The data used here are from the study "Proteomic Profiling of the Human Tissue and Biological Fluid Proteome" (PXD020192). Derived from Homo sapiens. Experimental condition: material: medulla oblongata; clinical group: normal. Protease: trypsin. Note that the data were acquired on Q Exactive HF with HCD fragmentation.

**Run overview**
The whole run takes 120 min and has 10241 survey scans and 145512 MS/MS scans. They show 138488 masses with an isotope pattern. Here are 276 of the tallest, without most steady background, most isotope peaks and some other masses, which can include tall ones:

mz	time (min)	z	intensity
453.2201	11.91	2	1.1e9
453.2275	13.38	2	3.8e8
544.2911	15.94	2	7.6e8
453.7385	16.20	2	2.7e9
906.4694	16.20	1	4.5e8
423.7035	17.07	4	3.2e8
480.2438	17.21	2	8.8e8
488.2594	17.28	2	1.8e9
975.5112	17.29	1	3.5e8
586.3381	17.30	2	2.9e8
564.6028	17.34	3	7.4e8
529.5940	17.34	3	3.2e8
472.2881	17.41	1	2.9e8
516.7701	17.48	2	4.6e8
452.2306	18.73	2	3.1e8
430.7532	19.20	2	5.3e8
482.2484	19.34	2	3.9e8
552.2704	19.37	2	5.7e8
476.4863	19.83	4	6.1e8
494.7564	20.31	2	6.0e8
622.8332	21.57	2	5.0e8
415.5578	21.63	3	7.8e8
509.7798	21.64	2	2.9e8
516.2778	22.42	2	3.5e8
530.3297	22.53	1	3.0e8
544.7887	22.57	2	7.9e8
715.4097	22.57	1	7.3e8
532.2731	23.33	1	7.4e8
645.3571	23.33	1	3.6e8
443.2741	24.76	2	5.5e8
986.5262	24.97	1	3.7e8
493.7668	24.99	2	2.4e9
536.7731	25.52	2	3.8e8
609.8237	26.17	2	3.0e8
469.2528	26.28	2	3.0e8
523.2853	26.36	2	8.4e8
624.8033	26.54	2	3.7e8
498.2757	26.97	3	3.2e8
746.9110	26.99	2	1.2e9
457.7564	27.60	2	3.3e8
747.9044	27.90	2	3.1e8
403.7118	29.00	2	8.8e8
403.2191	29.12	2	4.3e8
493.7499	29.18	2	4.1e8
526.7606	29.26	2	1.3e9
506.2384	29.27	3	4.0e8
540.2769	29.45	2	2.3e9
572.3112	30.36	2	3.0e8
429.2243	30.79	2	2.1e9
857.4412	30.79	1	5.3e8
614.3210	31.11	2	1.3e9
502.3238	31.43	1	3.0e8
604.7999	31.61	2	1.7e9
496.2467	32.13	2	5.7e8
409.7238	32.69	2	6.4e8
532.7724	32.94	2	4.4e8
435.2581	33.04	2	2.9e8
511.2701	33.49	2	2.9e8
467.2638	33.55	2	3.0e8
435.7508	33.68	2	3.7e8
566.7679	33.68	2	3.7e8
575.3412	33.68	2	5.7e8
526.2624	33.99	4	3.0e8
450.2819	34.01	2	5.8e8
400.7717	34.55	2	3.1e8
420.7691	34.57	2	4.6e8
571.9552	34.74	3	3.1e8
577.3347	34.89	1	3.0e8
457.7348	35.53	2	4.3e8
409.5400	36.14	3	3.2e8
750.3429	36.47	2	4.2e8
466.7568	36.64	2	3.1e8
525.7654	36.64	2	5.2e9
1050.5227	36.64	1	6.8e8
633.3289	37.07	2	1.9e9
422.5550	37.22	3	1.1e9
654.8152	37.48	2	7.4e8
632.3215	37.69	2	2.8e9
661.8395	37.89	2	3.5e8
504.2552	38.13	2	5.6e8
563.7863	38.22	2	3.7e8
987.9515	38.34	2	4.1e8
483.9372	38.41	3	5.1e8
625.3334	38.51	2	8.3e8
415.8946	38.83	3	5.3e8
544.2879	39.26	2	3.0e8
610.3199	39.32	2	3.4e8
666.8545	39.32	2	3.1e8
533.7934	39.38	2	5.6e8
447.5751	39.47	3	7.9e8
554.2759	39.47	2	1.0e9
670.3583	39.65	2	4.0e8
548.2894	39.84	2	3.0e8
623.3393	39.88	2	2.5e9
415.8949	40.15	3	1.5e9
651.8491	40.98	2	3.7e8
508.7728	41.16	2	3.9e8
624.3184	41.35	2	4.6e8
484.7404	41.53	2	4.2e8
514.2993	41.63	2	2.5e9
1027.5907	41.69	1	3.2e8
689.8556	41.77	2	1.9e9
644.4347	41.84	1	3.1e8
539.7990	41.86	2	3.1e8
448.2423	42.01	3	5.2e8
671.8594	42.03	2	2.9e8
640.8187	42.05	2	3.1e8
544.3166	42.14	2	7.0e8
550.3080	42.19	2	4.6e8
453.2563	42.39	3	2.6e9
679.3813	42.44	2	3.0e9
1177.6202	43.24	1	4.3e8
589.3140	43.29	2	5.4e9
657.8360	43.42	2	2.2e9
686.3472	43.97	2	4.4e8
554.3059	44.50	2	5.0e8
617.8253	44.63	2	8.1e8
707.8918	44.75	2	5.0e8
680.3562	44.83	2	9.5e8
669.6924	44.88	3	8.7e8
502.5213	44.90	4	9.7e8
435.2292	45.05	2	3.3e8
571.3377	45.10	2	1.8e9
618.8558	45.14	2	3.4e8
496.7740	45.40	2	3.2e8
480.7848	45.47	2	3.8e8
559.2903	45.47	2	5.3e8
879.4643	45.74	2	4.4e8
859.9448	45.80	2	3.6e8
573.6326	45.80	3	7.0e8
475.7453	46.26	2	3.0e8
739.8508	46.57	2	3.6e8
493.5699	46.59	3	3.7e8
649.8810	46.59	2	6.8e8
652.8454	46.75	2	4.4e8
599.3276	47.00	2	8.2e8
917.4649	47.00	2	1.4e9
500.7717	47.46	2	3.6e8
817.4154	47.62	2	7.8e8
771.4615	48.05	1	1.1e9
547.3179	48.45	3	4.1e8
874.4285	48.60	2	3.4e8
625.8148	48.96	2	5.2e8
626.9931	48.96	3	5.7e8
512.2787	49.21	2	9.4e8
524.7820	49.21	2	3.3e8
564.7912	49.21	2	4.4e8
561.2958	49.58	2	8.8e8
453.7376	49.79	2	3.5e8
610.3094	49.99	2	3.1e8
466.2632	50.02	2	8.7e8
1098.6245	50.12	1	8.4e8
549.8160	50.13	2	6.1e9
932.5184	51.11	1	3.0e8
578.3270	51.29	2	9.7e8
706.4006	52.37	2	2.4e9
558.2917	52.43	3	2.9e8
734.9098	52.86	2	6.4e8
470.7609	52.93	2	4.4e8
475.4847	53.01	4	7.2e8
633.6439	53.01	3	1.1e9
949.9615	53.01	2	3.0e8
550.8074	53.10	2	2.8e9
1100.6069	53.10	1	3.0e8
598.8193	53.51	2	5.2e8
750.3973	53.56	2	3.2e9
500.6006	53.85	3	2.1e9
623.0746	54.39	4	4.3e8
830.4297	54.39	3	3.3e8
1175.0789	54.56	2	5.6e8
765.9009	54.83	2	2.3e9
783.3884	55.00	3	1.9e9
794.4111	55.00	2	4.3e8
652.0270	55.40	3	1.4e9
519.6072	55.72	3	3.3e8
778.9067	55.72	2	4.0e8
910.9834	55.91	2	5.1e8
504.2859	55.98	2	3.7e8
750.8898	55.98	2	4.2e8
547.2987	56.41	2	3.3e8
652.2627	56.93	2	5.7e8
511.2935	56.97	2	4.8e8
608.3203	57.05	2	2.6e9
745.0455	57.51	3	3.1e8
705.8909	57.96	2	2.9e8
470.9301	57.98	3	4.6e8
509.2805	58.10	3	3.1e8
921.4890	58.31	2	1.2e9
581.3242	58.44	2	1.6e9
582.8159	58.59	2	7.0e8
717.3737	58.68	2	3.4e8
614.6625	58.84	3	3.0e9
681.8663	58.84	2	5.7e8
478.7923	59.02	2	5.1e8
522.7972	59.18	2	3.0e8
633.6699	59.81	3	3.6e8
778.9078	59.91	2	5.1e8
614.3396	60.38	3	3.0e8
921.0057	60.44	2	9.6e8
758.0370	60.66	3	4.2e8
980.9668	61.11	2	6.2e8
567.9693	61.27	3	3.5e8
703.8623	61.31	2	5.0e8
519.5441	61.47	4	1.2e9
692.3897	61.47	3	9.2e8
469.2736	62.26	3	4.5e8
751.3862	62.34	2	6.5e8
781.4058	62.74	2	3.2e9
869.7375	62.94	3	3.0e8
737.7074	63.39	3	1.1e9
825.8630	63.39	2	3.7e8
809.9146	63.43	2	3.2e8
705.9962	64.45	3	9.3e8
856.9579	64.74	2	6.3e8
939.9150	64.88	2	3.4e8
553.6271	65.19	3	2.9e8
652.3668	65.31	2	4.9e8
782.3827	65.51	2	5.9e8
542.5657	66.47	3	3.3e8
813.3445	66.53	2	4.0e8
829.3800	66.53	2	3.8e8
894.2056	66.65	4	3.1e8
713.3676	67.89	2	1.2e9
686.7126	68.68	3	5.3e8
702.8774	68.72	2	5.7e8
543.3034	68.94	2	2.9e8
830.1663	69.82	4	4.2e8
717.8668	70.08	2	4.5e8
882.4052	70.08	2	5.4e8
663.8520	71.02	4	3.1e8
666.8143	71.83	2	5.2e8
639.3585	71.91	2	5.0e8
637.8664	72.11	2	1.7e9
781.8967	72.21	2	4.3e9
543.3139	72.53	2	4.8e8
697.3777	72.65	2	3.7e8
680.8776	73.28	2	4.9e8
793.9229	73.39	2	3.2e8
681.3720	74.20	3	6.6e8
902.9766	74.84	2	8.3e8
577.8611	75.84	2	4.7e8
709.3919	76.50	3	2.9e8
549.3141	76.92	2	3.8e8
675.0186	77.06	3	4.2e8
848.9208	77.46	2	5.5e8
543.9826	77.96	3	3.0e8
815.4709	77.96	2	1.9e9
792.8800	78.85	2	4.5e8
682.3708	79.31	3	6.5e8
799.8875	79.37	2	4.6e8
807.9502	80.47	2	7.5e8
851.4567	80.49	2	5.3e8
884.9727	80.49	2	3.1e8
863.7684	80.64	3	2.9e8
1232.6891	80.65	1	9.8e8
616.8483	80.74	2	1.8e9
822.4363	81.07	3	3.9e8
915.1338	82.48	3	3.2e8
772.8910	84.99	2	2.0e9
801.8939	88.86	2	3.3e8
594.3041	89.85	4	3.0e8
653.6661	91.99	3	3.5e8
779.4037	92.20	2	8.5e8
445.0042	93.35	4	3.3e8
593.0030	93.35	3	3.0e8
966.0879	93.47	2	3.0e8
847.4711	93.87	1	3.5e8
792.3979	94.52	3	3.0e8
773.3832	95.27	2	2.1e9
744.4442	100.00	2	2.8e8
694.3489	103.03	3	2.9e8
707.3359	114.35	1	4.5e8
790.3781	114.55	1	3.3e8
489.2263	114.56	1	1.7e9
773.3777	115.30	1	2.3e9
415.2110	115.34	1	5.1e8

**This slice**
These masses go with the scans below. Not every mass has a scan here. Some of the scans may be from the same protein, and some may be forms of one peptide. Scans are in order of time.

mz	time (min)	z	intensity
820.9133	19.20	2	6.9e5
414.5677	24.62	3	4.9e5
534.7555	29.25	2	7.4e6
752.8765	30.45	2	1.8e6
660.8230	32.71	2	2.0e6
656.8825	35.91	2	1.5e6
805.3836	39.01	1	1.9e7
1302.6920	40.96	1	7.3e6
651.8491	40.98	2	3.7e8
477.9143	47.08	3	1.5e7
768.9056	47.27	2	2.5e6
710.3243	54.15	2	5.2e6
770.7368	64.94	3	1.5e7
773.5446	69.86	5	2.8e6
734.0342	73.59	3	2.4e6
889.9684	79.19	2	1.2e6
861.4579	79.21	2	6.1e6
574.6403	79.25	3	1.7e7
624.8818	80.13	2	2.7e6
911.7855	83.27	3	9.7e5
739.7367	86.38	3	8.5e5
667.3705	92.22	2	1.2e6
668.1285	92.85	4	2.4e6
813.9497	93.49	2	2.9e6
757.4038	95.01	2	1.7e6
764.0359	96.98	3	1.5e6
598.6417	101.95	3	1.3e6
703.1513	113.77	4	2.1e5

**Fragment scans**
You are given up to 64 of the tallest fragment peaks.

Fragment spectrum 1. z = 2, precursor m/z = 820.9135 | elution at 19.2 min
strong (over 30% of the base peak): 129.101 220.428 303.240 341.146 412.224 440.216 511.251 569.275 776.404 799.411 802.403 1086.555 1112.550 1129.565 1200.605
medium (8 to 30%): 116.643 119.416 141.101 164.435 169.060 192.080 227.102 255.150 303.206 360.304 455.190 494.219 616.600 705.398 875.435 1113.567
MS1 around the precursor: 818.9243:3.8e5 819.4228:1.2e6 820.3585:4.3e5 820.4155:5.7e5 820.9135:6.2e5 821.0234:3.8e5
Marked peaks:
- 227.102: b2
- 341.146: b3
- 440.216: b4
- 494.219: b5-17
- 511.251: b5
- 875.435: y11
Best match: PENVAPRSGATAGAAGGR via the M+2 peak (prob. 0.80)
Source protein: T-complex protein 1 subunit delta (CCT4, P50991), if the peptide is right

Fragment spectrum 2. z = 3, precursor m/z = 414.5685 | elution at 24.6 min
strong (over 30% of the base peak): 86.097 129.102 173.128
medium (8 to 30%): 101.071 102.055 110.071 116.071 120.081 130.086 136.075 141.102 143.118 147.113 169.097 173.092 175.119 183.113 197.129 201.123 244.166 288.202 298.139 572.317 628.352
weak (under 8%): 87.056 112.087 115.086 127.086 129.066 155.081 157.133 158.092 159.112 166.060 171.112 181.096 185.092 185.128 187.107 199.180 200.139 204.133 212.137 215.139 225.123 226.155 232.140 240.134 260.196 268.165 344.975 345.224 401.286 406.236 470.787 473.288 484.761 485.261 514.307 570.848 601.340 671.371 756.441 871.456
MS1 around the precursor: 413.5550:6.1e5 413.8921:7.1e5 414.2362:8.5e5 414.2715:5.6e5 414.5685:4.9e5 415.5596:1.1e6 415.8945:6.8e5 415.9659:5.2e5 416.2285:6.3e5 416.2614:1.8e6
Marked peaks:
- 86.097: Imm-L/I
- 102.055: Imm-E
- 112.087: Imm-R-17
- 158.092: y1-17
- 173.128: a2
- 175.119: y1
- 183.113: b2-18
- 201.123: b2
- 240.134: internal APA
- 244.166: a3
- 298.139: internal PAE
- 484.761: y9(2+)
- 485.261: y9(2+) isotope
- 572.317: y5
- 671.371: y6
- 871.456: y8
Best match: SLAPAEVPKGDR via the M+2 peak (prob. 0.80)
Source protein: Endothelin receptor type B (EDNRB, P24530), if the peptide is right

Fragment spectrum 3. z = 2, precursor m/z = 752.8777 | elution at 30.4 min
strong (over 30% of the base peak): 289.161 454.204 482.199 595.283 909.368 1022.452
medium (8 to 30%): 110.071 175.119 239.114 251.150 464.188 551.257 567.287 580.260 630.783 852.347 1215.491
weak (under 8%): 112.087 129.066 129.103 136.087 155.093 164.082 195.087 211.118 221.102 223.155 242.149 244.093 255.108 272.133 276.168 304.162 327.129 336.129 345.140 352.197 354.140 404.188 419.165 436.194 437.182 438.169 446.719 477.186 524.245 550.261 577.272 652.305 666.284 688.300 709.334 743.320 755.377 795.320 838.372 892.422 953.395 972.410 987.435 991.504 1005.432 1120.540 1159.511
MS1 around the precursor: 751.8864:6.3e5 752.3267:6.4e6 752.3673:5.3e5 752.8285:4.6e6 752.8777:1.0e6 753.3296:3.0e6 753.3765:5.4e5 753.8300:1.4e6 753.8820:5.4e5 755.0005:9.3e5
Marked peaks:
- 110.071: Imm-H
- 112.087: Imm-R-17
- 175.119: y1
- 304.162: y2
- 446.719: y7(2+)
- 755.377: y6
- 892.422: y7
- 991.504: y8
- 1120.540: y9
Best match: GDVIEVHGKHEER (prob. 0.55)
Source protein: Alpha-crystallin B chain (CRYAB, P02511), if the peptide is right

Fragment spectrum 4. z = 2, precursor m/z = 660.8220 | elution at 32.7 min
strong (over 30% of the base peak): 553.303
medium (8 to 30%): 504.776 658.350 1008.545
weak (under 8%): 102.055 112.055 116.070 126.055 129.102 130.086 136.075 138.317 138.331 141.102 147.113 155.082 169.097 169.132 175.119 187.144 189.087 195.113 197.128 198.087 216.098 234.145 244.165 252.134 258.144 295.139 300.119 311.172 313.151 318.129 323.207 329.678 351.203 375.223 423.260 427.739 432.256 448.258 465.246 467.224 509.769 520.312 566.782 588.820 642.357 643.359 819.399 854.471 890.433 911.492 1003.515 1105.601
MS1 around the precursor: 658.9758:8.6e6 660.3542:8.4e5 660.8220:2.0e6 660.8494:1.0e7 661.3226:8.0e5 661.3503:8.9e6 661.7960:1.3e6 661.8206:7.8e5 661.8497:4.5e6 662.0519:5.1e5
Marked peaks:
- 102.055: Imm-E
- 129.102: y1-18
- 130.086: y1-17
- 147.113: y1
- 189.087: b2
- 234.145: y2
- 300.119: b3-18
- 318.129: b3
- 566.782: y10(2+)
- 819.399: y7
- 890.433: y8
- 1003.515: y9
Best match: TSELANARDESK (prob. 0.90)
Source protein: Moesin (MSN, P26038)

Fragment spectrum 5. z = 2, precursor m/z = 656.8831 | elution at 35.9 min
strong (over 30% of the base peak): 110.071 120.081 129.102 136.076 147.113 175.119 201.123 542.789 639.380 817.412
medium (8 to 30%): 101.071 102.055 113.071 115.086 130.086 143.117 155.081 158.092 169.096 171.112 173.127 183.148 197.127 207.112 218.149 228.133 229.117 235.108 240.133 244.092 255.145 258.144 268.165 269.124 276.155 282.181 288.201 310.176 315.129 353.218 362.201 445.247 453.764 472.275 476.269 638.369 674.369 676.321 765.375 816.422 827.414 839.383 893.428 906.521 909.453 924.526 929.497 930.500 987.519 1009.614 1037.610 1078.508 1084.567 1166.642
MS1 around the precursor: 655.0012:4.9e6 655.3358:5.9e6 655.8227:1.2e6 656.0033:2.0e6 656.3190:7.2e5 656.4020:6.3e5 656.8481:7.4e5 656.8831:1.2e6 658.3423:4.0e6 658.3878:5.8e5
Marked peaks:
- 102.055: Imm-E
- 120.081: Imm-F
- 129.102: y1-18
- 130.086: y1-17
- 136.076: Imm-Y
- 147.113: y1
- 197.127: b2-18
- 258.144: y2-18
- 276.155: y2
- 362.201: b3
- 453.764: b8-18(2+)
- 476.269: y4
- 906.521: b8-18
- 924.526: b8
- 1037.610: b9
- 1166.642: b10
Best match: TIFLKYASIEK (prob. 0.98)
Source protein: Electrogenic aspartate/glutamate antiporter SLC25A13, mitochondrial (SLC25A13, Q9UJS0)

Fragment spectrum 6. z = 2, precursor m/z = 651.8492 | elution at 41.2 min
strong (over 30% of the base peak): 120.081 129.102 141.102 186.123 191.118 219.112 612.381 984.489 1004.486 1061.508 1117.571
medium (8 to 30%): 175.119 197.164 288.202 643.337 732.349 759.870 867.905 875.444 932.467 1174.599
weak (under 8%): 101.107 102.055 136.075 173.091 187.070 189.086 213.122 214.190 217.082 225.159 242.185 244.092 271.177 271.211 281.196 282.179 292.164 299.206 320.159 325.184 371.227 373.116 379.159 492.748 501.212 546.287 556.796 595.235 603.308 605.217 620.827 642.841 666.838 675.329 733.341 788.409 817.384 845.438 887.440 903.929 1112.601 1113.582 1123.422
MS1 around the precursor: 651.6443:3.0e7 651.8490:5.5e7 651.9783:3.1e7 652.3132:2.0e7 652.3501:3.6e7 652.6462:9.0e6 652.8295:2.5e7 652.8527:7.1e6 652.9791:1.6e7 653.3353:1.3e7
Marked peaks:
- 101.107: a1
- 102.055: Imm-E
- 175.119: y1
- 214.190: a2
- 225.159: b2-17
- 242.185: b2
- 271.177: y2-17
- 288.202: y2
- 371.227: b3
- 546.287: y4
- 642.841: precursor-18(2+)
- 643.337: precursor-17(2+)
- 675.329: y5
- 932.467: y7
- 1061.508: y8
- 1174.599: y9
Best match: KLEKEEEEIR (prob. 0.99)
Source protein: Nucleoplasmin-2 (NPM2, Q86SE8)
Probably mixed in: FATDGEGYKPC[Carbamidomethyl]DPQVIR [z=3] - b2 219.112, b3 320.159, y5 612.381, y7 887.440, y8 984.489

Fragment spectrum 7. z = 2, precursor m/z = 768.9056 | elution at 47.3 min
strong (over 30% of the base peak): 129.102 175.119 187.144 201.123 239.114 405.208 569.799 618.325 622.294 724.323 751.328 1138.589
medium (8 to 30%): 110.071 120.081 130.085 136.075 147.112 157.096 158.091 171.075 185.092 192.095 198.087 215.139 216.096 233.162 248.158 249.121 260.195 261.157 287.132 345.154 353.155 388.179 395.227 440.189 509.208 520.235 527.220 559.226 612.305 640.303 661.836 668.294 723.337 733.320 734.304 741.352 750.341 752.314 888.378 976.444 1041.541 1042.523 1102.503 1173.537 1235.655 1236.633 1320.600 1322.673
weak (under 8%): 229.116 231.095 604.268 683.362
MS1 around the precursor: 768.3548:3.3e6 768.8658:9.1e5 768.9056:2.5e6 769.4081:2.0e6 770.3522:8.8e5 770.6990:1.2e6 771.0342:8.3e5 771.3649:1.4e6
Marked peaks:
- 129.102: y1-18
- 130.085: y1-17
- 147.112: y1
- 187.144: a2
- 215.139: b2
- 260.195: y2
- 395.227: internal ISPP
- 569.799: y10(2+)
- 618.325: y11(2+)
- 661.836: y12(2+)
- 1041.541: y9
- 1138.589: y10
- 1322.673: y12
Best match: TISPPPC[Carbamidomethyl]QGPIEIK (prob. 0.90)
Source protein: Endothelin receptor type B (EDNRB, P24530)

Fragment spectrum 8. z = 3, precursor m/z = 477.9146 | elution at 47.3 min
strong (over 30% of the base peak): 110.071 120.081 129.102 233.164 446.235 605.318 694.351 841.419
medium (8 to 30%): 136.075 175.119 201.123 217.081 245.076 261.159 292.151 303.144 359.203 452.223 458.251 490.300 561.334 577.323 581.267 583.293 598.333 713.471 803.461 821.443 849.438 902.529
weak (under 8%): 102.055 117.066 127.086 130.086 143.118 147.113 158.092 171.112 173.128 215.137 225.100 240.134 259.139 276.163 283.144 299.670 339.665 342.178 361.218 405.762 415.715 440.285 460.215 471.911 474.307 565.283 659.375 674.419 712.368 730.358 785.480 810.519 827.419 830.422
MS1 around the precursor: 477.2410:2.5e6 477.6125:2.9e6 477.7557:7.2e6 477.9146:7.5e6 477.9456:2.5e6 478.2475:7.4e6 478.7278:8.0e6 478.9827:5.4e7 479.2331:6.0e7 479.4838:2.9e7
Marked peaks:
- 110.071: Imm-H
- 120.081: Imm-F
- 158.092: y1-17
- 175.119: y1
- 283.144: y5-18(2+)
- 292.151: y5(2+)
- 342.178: y3-17
- 359.203: y3
- 446.235: y4
- 458.251: b3
- 471.911: precursor-18(3+)
- 565.283: y5-18
- 577.323: a4
- 583.293: y5
- 605.318: b4
- 730.358: y6
- 821.443: a6
- 827.419: y7
- 849.438: b6
Best match: [Carbamidomethyl]-RPFFPFHSPSR (prob. 0.55)
Source protein: Alpha-crystallin B chain (CRYAB, P02511), if the peptide is right

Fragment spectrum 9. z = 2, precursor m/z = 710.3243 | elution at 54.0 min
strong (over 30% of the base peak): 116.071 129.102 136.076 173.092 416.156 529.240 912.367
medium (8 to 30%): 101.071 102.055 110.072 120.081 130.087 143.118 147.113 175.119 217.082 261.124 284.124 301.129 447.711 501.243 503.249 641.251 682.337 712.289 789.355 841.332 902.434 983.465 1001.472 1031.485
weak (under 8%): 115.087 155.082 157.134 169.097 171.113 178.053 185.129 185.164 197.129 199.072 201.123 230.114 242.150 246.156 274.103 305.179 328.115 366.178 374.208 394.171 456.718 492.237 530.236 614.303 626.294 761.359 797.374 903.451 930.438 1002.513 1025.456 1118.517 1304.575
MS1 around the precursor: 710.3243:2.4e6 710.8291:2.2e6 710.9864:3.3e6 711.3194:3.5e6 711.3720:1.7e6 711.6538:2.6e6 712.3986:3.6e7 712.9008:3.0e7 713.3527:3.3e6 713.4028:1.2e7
Marked peaks:
- 102.055: Imm-E
- 110.072: Imm-H
- 116.071: y1
- 136.076: Imm-Y
- 155.082: y2-18
- 173.092: y2
- 199.072: internal ES-18
- 217.082: internal ES
- 261.124: internal PY
- 274.103: internal SEG
- 284.124: y3-18
- 301.129: b2
- 366.178: internal HDI
- 374.208: internal IPY
- 416.156: b3
- 501.243: a4
- 503.249: internal PYIE
- 529.240: b4
- 626.294: b5
- 761.359: a6
- 789.355: b6
- 902.434: b7
- 1031.485: b8
- 1118.517: b9
- 1304.575: b11
Best match: YHDIPYIESEGP (prob. 0.99)
Source protein: Small membrane A-kinase anchor protein (C2orf88, Q9BSF0)

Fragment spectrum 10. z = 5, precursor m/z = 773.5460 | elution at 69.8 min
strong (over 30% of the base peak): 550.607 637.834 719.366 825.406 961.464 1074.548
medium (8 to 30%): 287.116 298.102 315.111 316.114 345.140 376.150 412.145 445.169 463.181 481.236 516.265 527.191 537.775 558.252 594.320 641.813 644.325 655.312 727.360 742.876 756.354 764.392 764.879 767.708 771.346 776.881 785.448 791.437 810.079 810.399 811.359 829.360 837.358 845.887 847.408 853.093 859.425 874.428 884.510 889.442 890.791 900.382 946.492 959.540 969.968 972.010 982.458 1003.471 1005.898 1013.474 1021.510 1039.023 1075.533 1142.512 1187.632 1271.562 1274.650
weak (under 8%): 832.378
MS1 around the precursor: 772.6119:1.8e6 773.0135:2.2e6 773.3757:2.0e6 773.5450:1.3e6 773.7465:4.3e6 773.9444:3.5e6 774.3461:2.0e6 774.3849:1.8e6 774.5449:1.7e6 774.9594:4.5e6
Marked peaks: none
Best match: no peptide assigned

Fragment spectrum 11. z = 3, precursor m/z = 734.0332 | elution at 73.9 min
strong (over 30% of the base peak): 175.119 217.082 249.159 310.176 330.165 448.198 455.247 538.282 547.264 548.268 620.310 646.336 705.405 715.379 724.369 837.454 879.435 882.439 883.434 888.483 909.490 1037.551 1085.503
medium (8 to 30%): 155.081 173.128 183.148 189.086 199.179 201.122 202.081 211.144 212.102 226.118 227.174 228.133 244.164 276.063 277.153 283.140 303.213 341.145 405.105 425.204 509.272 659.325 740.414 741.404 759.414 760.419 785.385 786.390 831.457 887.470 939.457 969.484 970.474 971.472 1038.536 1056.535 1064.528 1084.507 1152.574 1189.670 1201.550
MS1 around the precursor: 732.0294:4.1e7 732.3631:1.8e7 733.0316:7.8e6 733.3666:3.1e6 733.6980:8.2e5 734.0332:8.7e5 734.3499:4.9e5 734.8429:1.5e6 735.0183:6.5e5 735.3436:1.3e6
Marked peaks:
- 175.119: y1
- 189.086: a2
- 217.082: b2
- 330.165: b3
- 659.325: y5
- 879.435: y14(2+)
- 1201.550: y9
Best match: SQ[Deamidated]LLLLAC[Carbamidomethyl]VHNYQPC[Carbamidomethyl]VQR (prob. 0.55)
Source protein: Endoplasmic reticulum aminopeptidase 1 (ERAP1, Q9NZ08), if the peptide is right

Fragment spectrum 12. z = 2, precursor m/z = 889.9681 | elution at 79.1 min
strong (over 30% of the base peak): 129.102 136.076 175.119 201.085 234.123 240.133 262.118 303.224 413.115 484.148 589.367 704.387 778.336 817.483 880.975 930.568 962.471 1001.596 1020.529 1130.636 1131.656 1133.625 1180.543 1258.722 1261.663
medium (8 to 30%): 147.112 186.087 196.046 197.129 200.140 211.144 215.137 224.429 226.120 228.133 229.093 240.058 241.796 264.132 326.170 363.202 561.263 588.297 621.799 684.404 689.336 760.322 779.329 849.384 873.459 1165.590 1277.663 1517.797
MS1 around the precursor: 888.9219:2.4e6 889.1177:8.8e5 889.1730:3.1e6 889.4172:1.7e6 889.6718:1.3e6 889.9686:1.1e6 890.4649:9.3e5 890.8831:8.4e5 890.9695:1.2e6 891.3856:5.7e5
Marked peaks:
- 175.119: y1
- 197.129: internal IT-18
- 201.085: internal EA
- 215.137: internal IT
- 234.123: a2
- 262.118: b2
- 363.202: y3
- 589.367: y5
- 704.387: y6
- 760.322: b7-18
- 778.336: b7
- 817.483: y7
- 849.384: b8
- 880.975: precursor-18(2+)
- 930.568: y8
- 962.471: b9
- 1001.596: y9
- 1130.636: y10
- 1258.722: y11
- 1517.797: b14
Best match: [Carbamidomethyl]-GFGSDKEAILDIITSR (prob. 0.65)
Source protein: Annexin A6 (ANXA6, P08133), if the peptide is right

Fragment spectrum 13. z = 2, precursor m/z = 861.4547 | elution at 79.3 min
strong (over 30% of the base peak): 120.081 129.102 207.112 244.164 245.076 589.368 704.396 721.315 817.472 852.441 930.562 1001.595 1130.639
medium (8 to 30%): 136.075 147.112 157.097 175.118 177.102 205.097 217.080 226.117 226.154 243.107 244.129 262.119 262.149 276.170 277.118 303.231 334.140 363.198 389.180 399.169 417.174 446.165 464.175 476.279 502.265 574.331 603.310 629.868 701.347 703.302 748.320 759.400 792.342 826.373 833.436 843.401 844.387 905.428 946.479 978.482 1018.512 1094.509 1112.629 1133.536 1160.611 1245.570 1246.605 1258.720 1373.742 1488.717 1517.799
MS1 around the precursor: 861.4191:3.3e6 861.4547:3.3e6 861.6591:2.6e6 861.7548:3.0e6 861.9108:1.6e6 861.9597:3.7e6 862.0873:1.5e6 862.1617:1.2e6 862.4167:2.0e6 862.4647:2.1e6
Marked peaks:
- 120.081: Imm-F
- 175.118: y1
- 177.102: a2
- 205.097: b2
- 244.129: internal DK
- 262.119: b3
- 262.149: y2
- 363.198: y3
- 446.165: b5-18
- 464.175: b5
- 476.279: y4
- 589.368: y5
- 629.868: y11(2+)
- 703.302: b7-18
- 704.396: y6
- 721.315: b7
- 759.400: y14(2+)
- 792.342: b8
- 817.472: y7
- 852.441: precursor-18(2+)
- 905.428: b9
- 930.562: y8
- 1001.595: y9
- 1018.512: b10
- 1112.629: y10-18
- 1130.639: y10
- 1133.536: b11
- 1246.605: b12
- 1258.720: y11
- 1373.742: y12
- 1517.799: y14
Best match: GFGSDKEAILDIITSR (prob. 0.99)
Source protein: Annexin A6 (ANXA6, P08133)

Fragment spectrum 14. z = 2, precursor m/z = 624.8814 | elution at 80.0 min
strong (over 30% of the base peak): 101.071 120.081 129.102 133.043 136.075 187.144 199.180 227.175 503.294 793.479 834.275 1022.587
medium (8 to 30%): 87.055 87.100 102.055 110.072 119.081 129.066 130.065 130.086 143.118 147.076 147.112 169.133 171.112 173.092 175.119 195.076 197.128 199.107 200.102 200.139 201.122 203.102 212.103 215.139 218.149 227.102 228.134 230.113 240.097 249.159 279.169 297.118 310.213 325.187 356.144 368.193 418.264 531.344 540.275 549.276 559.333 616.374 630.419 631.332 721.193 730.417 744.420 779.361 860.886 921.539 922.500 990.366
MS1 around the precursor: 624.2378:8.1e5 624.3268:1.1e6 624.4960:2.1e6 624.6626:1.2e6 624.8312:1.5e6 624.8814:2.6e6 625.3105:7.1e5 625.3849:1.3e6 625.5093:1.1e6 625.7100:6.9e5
Marked peaks:
- 101.071: Imm-Q
- 129.102: y1-18
- 130.086: y1-17
- 136.075: Imm-Y
- 147.112: y1
- 199.180: a2
- 200.139: y2-18
- 201.122: y2-17
- 218.149: y2
- 227.175: b2
- 310.213: b3-18
- 418.264: y4
- 531.344: y5
- 559.333: y10-18(2+)
- 616.374: precursor-17(2+)
- 630.419: y6
- 793.479: y7
- 921.539: y8
- 1022.587: y9
Best match: LLTQYVLSLAK (prob. 0.99)
Source protein: AP-3 complex subunit beta-2 (AP3B2, Q13367)

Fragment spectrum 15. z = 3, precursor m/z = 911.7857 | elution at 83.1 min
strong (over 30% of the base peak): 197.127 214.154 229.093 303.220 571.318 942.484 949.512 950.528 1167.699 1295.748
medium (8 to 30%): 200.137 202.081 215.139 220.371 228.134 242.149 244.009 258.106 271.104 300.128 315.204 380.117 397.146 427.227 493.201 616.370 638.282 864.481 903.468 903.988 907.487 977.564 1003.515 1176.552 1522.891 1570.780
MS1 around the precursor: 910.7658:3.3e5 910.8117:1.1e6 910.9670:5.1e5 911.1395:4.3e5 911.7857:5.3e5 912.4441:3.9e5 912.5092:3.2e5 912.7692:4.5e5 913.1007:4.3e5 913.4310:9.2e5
Marked peaks:
- 214.154: a2
- 242.149: b2
- 427.227: b4
- 864.481: y7
- 903.468: y15(2+)
- 977.564: y8
Best match: QIANQC[Carbamidomethyl]PDPSC[Carbamidomethyl]KQDLLAYLEQIK via the M+1 peak (prob. 0.60)
Source protein: Catenin alpha-3 (CTNNA3, Q9UI47), if the peptide is right

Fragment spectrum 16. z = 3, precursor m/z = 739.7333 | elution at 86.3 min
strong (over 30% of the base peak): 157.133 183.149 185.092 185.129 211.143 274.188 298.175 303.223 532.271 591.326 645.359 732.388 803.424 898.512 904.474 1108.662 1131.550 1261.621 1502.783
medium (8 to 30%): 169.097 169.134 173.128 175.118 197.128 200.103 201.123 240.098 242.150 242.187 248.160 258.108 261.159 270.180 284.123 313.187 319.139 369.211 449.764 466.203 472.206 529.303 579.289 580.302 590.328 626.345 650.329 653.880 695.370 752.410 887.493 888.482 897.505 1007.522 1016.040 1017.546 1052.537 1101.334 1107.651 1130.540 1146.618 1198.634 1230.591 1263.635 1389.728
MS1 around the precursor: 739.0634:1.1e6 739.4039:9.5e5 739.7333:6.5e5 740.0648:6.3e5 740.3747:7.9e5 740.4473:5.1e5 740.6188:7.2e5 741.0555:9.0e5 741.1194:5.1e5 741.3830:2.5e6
Marked peaks:
- 157.133: a2
- 175.118: y1
- 185.129: b2
- 274.188: y2
- 313.187: b3
- 532.271: y4
- 645.359: y5
- 695.370: y12(2+)
- 732.388: y6
- 803.424: y7
- 887.493: y16(2+)
- 904.474: y8
- 1007.522: y18-17(2+)
- 1016.040: y18(2+)
- 1017.546: y9
- 1146.618: y10
- 1198.634: b11
- 1261.621: y11
- 1389.728: y12
- 1502.783: y13
Best match: IAQEATVLKDELTASLEEVR via the M+2 peak (prob. 0.99)
Source protein: Catenin alpha-3 (CTNNA3, Q9UI47)

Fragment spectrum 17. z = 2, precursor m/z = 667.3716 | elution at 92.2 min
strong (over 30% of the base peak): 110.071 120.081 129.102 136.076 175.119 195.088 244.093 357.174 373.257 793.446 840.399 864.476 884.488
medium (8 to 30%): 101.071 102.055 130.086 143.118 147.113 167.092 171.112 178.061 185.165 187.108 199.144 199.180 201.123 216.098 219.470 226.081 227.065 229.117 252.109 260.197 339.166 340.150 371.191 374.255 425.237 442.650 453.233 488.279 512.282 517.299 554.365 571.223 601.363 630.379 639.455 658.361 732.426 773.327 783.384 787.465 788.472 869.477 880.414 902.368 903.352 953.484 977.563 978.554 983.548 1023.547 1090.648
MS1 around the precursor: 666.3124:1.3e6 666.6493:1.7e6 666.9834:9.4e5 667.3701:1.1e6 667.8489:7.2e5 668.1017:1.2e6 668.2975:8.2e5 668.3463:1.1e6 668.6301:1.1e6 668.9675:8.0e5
Marked peaks:
- 101.071: a1
- 102.055: Imm-E
- 129.102: y1-18
- 130.086: y1-17
- 136.076: Imm-Y
- 147.113: y1
- 216.098: a2
- 226.081: b2-18
- 227.065: b2-17
- 244.093: b2
- 260.197: y2
- 339.166: b3-18
- 340.150: b3-17
- 357.174: b3
- 371.191: internal LEQ
- 453.233: b4-17
- 517.299: y4
- 630.379: y5
- 658.361: precursor-18(2+)
- 793.446: y6
- 864.476: y7
- 977.563: y8
- 1090.648: y9
Best match: QDLLAYLEQIK (prob. 0.99)
Source protein: Catenin alpha-3 (CTNNA3, Q9UI47)

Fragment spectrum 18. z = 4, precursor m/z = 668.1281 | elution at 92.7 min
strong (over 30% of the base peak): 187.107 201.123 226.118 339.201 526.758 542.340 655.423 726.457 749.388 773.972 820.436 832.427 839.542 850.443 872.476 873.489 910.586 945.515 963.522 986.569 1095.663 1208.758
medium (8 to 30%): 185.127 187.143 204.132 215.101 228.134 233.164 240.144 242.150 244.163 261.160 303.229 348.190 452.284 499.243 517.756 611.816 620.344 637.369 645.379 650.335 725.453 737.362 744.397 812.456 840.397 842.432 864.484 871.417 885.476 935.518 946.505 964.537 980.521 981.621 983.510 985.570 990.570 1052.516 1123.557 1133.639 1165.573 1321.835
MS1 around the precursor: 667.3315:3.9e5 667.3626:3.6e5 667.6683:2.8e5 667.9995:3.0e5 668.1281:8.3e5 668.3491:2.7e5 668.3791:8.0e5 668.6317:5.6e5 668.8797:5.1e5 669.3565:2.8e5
Marked peaks:
- 185.127: b2
- 226.118: internal PQ
- 228.134: internal IN
- 242.150: internal QI
- 244.163: y2
- 339.201: internal PQI
- 452.284: internal PQII
- 542.340: y5
- 620.344: b6
- 637.369: internal PQIINA
- 655.423: y6
- 725.453: y14(2+)
- 726.457: y7
- 749.388: b7
- 773.972: y15(2+)
- 832.427: b8-18
- 839.542: y8
- 850.443: b8
- 910.586: y9
- 945.515: b9-18
- 946.505: b9-17
- 963.522: b9
- 981.621: y10
- 1095.663: y11
- 1123.557: b10
- 1208.758: y12
- 1321.835: y13
Best match: IAANHLETLC[Carbamidomethyl]PQIINAALALAARPK (prob. 0.99)
Source protein: Catenin alpha-3 (CTNNA3, Q9UI47)

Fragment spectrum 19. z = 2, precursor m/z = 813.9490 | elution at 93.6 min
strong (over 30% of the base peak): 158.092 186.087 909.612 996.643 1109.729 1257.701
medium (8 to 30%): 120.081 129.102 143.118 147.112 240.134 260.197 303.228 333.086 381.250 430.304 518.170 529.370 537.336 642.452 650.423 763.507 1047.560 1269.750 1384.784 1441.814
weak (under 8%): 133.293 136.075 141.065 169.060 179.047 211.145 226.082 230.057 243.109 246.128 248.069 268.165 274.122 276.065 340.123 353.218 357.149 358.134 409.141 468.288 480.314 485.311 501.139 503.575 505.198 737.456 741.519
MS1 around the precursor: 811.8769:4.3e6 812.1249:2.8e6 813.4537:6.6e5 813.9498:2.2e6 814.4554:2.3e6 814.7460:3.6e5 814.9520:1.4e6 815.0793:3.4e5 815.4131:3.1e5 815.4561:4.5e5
Marked peaks:
- 129.102: y1-18
- 147.112: y1
- 158.092: a2
- 169.060: b2-17
- 186.087: b2
- 226.082: b3-17
- 243.109: b3
- 246.128: internal C[Carbamidomethyl]L-28
- 248.069: internal N[Deamidated]C[Carbamidomethyl]-28
- 260.197: y2
- 268.165: internal PAV
- 274.122: internal C[Carbamidomethyl]L
- 276.065: internal N[Deamidated]C[Carbamidomethyl]
- 333.086: internal GN[Deamidated]C[Carbamidomethyl]
- 340.123: b4-18
- 358.134: b4
- 381.250: internal PAVI
- 430.304: y4
- 480.314: internal PAVIV
- 501.139: b5-17
- 518.170: b5
- 529.370: y5
- 537.336: internal PAVIVG
- 642.452: y6
- 741.519: y7
- 909.612: y9
- 996.643: y10
- 1109.729: y11
- 1269.750: y12
- 1384.784: y13
- 1441.814: y14
Best match: NAGN[Deamidated]C[Carbamidomethyl]LSPAVIVGLLK (prob. 0.99)
Source protein: D-3-phosphoglycerate dehydrogenase (PHGDH, O43175)

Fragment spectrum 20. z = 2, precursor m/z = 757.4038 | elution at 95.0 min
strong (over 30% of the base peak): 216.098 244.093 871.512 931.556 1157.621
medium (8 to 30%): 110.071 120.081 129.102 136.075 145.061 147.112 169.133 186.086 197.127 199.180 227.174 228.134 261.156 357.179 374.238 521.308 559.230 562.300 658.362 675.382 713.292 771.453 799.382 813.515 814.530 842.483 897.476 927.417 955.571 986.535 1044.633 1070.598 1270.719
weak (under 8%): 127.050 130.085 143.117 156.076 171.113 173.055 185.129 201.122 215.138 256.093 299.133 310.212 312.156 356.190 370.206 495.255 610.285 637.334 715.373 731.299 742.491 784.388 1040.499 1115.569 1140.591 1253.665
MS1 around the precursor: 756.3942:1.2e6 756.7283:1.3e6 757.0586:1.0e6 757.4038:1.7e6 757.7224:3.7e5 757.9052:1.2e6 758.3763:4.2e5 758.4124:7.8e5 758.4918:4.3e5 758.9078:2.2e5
Marked peaks:
- 110.071: Imm-H
- 120.081: Imm-F
- 129.102: y1-18
- 130.085: y1-17
- 145.061: a1
- 147.112: y1
- 173.055: b1
- 185.129: internal AL
- 201.122: internal LS
- 216.098: a2
- 228.134: internal LN
- 244.093: b2
- 261.156: y2
- 357.179: b3
- 374.238: y3
- 521.308: y4
- 559.230: b5
- 658.362: y5
- 771.453: y6
- 842.483: y7
- 955.571: y8
- 1070.598: y9
- 1140.591: b10
- 1157.621: y10
- 1253.665: b11
- 1270.719: y11
Best match: [Carbamidomethyl]-DALSDLALHFLNK (prob. 0.85)
Source protein: T-complex protein 1 subunit delta (CCT4, P50991)

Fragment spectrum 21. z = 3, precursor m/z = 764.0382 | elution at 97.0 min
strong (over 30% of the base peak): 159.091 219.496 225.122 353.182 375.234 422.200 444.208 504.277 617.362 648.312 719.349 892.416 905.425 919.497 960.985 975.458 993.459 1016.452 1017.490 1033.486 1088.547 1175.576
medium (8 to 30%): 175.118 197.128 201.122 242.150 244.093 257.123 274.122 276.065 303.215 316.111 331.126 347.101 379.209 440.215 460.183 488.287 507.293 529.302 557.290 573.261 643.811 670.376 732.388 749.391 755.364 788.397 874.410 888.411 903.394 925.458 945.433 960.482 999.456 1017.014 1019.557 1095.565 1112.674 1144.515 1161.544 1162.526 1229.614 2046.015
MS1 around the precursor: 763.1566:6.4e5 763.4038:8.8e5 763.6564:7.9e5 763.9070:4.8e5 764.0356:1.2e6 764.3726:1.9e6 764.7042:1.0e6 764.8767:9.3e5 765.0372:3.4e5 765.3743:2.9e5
Marked peaks:
- 159.091: Imm-W
- 201.122: b2
- 331.126: internal SQD
- 347.101: internal C[Carbamidomethyl]DA
- 444.208: b4
- 460.183: internal LC[Carbamidomethyl]DA
- 488.287: y4
- 557.290: b5
- 648.312: y5
- 670.376: b6
- 719.349: y6
- 905.425: y7
- 945.433: b8
- 1033.486: y8
- 1144.515: y9-17
- 1161.544: y9
Best match: LSQDILC[Carbamidomethyl]DALQQWAC[Carbamidomethyl]NNIK (prob. 0.99)
Source protein: Small membrane A-kinase anchor protein (C2orf88, Q9BSF0)

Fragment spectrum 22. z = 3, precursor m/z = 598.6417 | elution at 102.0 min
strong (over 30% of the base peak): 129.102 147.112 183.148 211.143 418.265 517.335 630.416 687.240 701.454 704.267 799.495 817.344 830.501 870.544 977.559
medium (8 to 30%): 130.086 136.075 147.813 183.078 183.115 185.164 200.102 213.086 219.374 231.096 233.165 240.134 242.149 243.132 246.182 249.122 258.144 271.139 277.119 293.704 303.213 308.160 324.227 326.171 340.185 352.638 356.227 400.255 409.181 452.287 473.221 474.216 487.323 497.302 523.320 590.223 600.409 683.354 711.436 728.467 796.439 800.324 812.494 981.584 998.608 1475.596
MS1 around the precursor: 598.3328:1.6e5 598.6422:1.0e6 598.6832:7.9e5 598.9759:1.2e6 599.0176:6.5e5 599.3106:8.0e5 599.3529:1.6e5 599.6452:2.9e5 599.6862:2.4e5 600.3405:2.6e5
Marked peaks:
- 129.102: y1-18
- 130.086: y1-17
- 147.112: y1
- 240.134: internal VGT-18
- 249.122: internal FE-28
- 258.144: internal VGT
- 277.119: internal FE
- 352.638: b6(2+)
- 400.255: y4-18
- 409.181: b7(2+)
- 418.265: y4
- 474.216: internal KC[Carbamidomethyl]AN
- 517.335: y5
- 590.223: b5
- 630.416: y6
- 687.240: b6-17
- 701.454: y7
- 704.267: b6
- 800.324: b7-17
- 812.494: y8-18
- 817.344: b7
- 830.501: y8
- 977.559: y9
Best match: DDKC[Carbamidomethyl]ANLFEALVGTLK (prob. 0.99)
Source protein: Costars family protein ABRACL (ABRACL, Q9P1F3)

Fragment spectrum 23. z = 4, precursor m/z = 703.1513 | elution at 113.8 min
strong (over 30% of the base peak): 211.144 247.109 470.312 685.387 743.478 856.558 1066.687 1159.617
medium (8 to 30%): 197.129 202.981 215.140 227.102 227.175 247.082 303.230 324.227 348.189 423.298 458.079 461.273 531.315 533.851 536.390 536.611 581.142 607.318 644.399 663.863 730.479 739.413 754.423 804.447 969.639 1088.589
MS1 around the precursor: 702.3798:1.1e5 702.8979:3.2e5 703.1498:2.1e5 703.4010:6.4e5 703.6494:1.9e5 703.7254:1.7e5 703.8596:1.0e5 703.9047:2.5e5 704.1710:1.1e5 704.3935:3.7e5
Marked peaks:
- 423.298: internal VPLL
- 531.315: y5
- 533.851: y10(2+)
- 607.318: b11(2+)
- 644.399: y6
- 663.863: b12(2+)
- 743.478: y7
- 856.558: y8
- 969.639: y9
- 1066.687: y10
Best match: KAIIDHVSDSFLDTTVPLLVLIEAAK via the M+1 peak (prob. 0.90)
Source protein: Catenin alpha-3 (CTNNA3, Q9UI47)

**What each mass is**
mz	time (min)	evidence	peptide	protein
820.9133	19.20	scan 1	PENVAPRSGATAGAAGGR via the M+2 peak (uncertain)	CCT4, if the peptide is right
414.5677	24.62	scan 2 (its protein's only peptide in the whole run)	SLAPAEVPKGDR via the M+2 peak (uncertain)	EDNRB, if the peptide is right (rests on one peptide)
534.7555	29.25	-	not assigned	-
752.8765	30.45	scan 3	GDVIEVHGKHEER (uncertain)	CRYAB, if the peptide is right
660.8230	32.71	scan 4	TSELANARDESK	MSN
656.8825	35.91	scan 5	TIFLKYASIEK	SLC25A13
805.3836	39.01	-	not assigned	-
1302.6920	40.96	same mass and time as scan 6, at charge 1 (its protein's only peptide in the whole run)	KLEKEEEEIR	NPM2 (rests on one peptide)
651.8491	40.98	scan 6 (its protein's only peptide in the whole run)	KLEKEEEEIR	NPM2 (rests on one peptide)
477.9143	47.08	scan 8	[Carbamidomethyl]-RPFFPFHSPSR (uncertain)	CRYAB, if the peptide is right
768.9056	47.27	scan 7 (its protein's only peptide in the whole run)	TISPPPC[Carbamidomethyl]QGPIEIK	EDNRB (rests on one peptide)
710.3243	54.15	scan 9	YHDIPYIESEGP	C2orf88
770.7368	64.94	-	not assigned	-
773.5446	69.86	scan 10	not assigned	-
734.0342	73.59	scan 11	SQ[Deamidated]LLLLAC[Carbamidomethyl]VHNYQPC[Carbamidomethyl]VQR (uncertain)	ERAP1, if the peptide is right
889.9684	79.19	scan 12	[Carbamidomethyl]-GFGSDKEAILDIITSR (uncertain)	ANXA6, if the peptide is right
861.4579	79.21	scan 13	GFGSDKEAILDIITSR	ANXA6
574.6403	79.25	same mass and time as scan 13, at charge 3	GFGSDKEAILDIITSR	ANXA6
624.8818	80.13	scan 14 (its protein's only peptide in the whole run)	LLTQYVLSLAK	AP3B2 (rests on one peptide)
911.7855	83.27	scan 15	QIANQC[Carbamidomethyl]PDPSC[Carbamidomethyl]KQDLLAYLEQIK via the M+1 peak (uncertain)	CTNNA3, if the peptide is right
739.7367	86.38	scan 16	IAQEATVLKDELTASLEEVR via the M+2 peak	CTNNA3
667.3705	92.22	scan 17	QDLLAYLEQIK	CTNNA3
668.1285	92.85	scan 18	IAANHLETLC[Carbamidomethyl]PQIINAALALAARPK	CTNNA3
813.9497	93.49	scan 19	NAGN[Deamidated]C[Carbamidomethyl]LSPAVIVGLLK	PHGDH
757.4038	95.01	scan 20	[Carbamidomethyl]-DALSDLALHFLNK	CCT4
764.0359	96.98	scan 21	LSQDILC[Carbamidomethyl]DALQQWAC[Carbamidomethyl]NNIK	C2orf88
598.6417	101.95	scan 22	DDKC[Carbamidomethyl]ANLFEALVGTLK	ABRACL
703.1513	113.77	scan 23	KAIIDHVSDSFLDTTVPLLVLIEAAK via the M+1 peak	CTNNA3

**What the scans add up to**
- Scans 9 and 21: 2 peptides of Small membrane A-kinase anchor protein (C2orf88, Q9BSF0). These scans cover residues 65-95 of its 95 residues.
- Scans 16, 17, 18 and 23: 4 peptides of Catenin alpha-3 (CTNNA3, Q9UI47). These scans cover residues 76-95, 379-404, 447-471 and 763-773 of its 895 residues. Scan 15 may belong here too.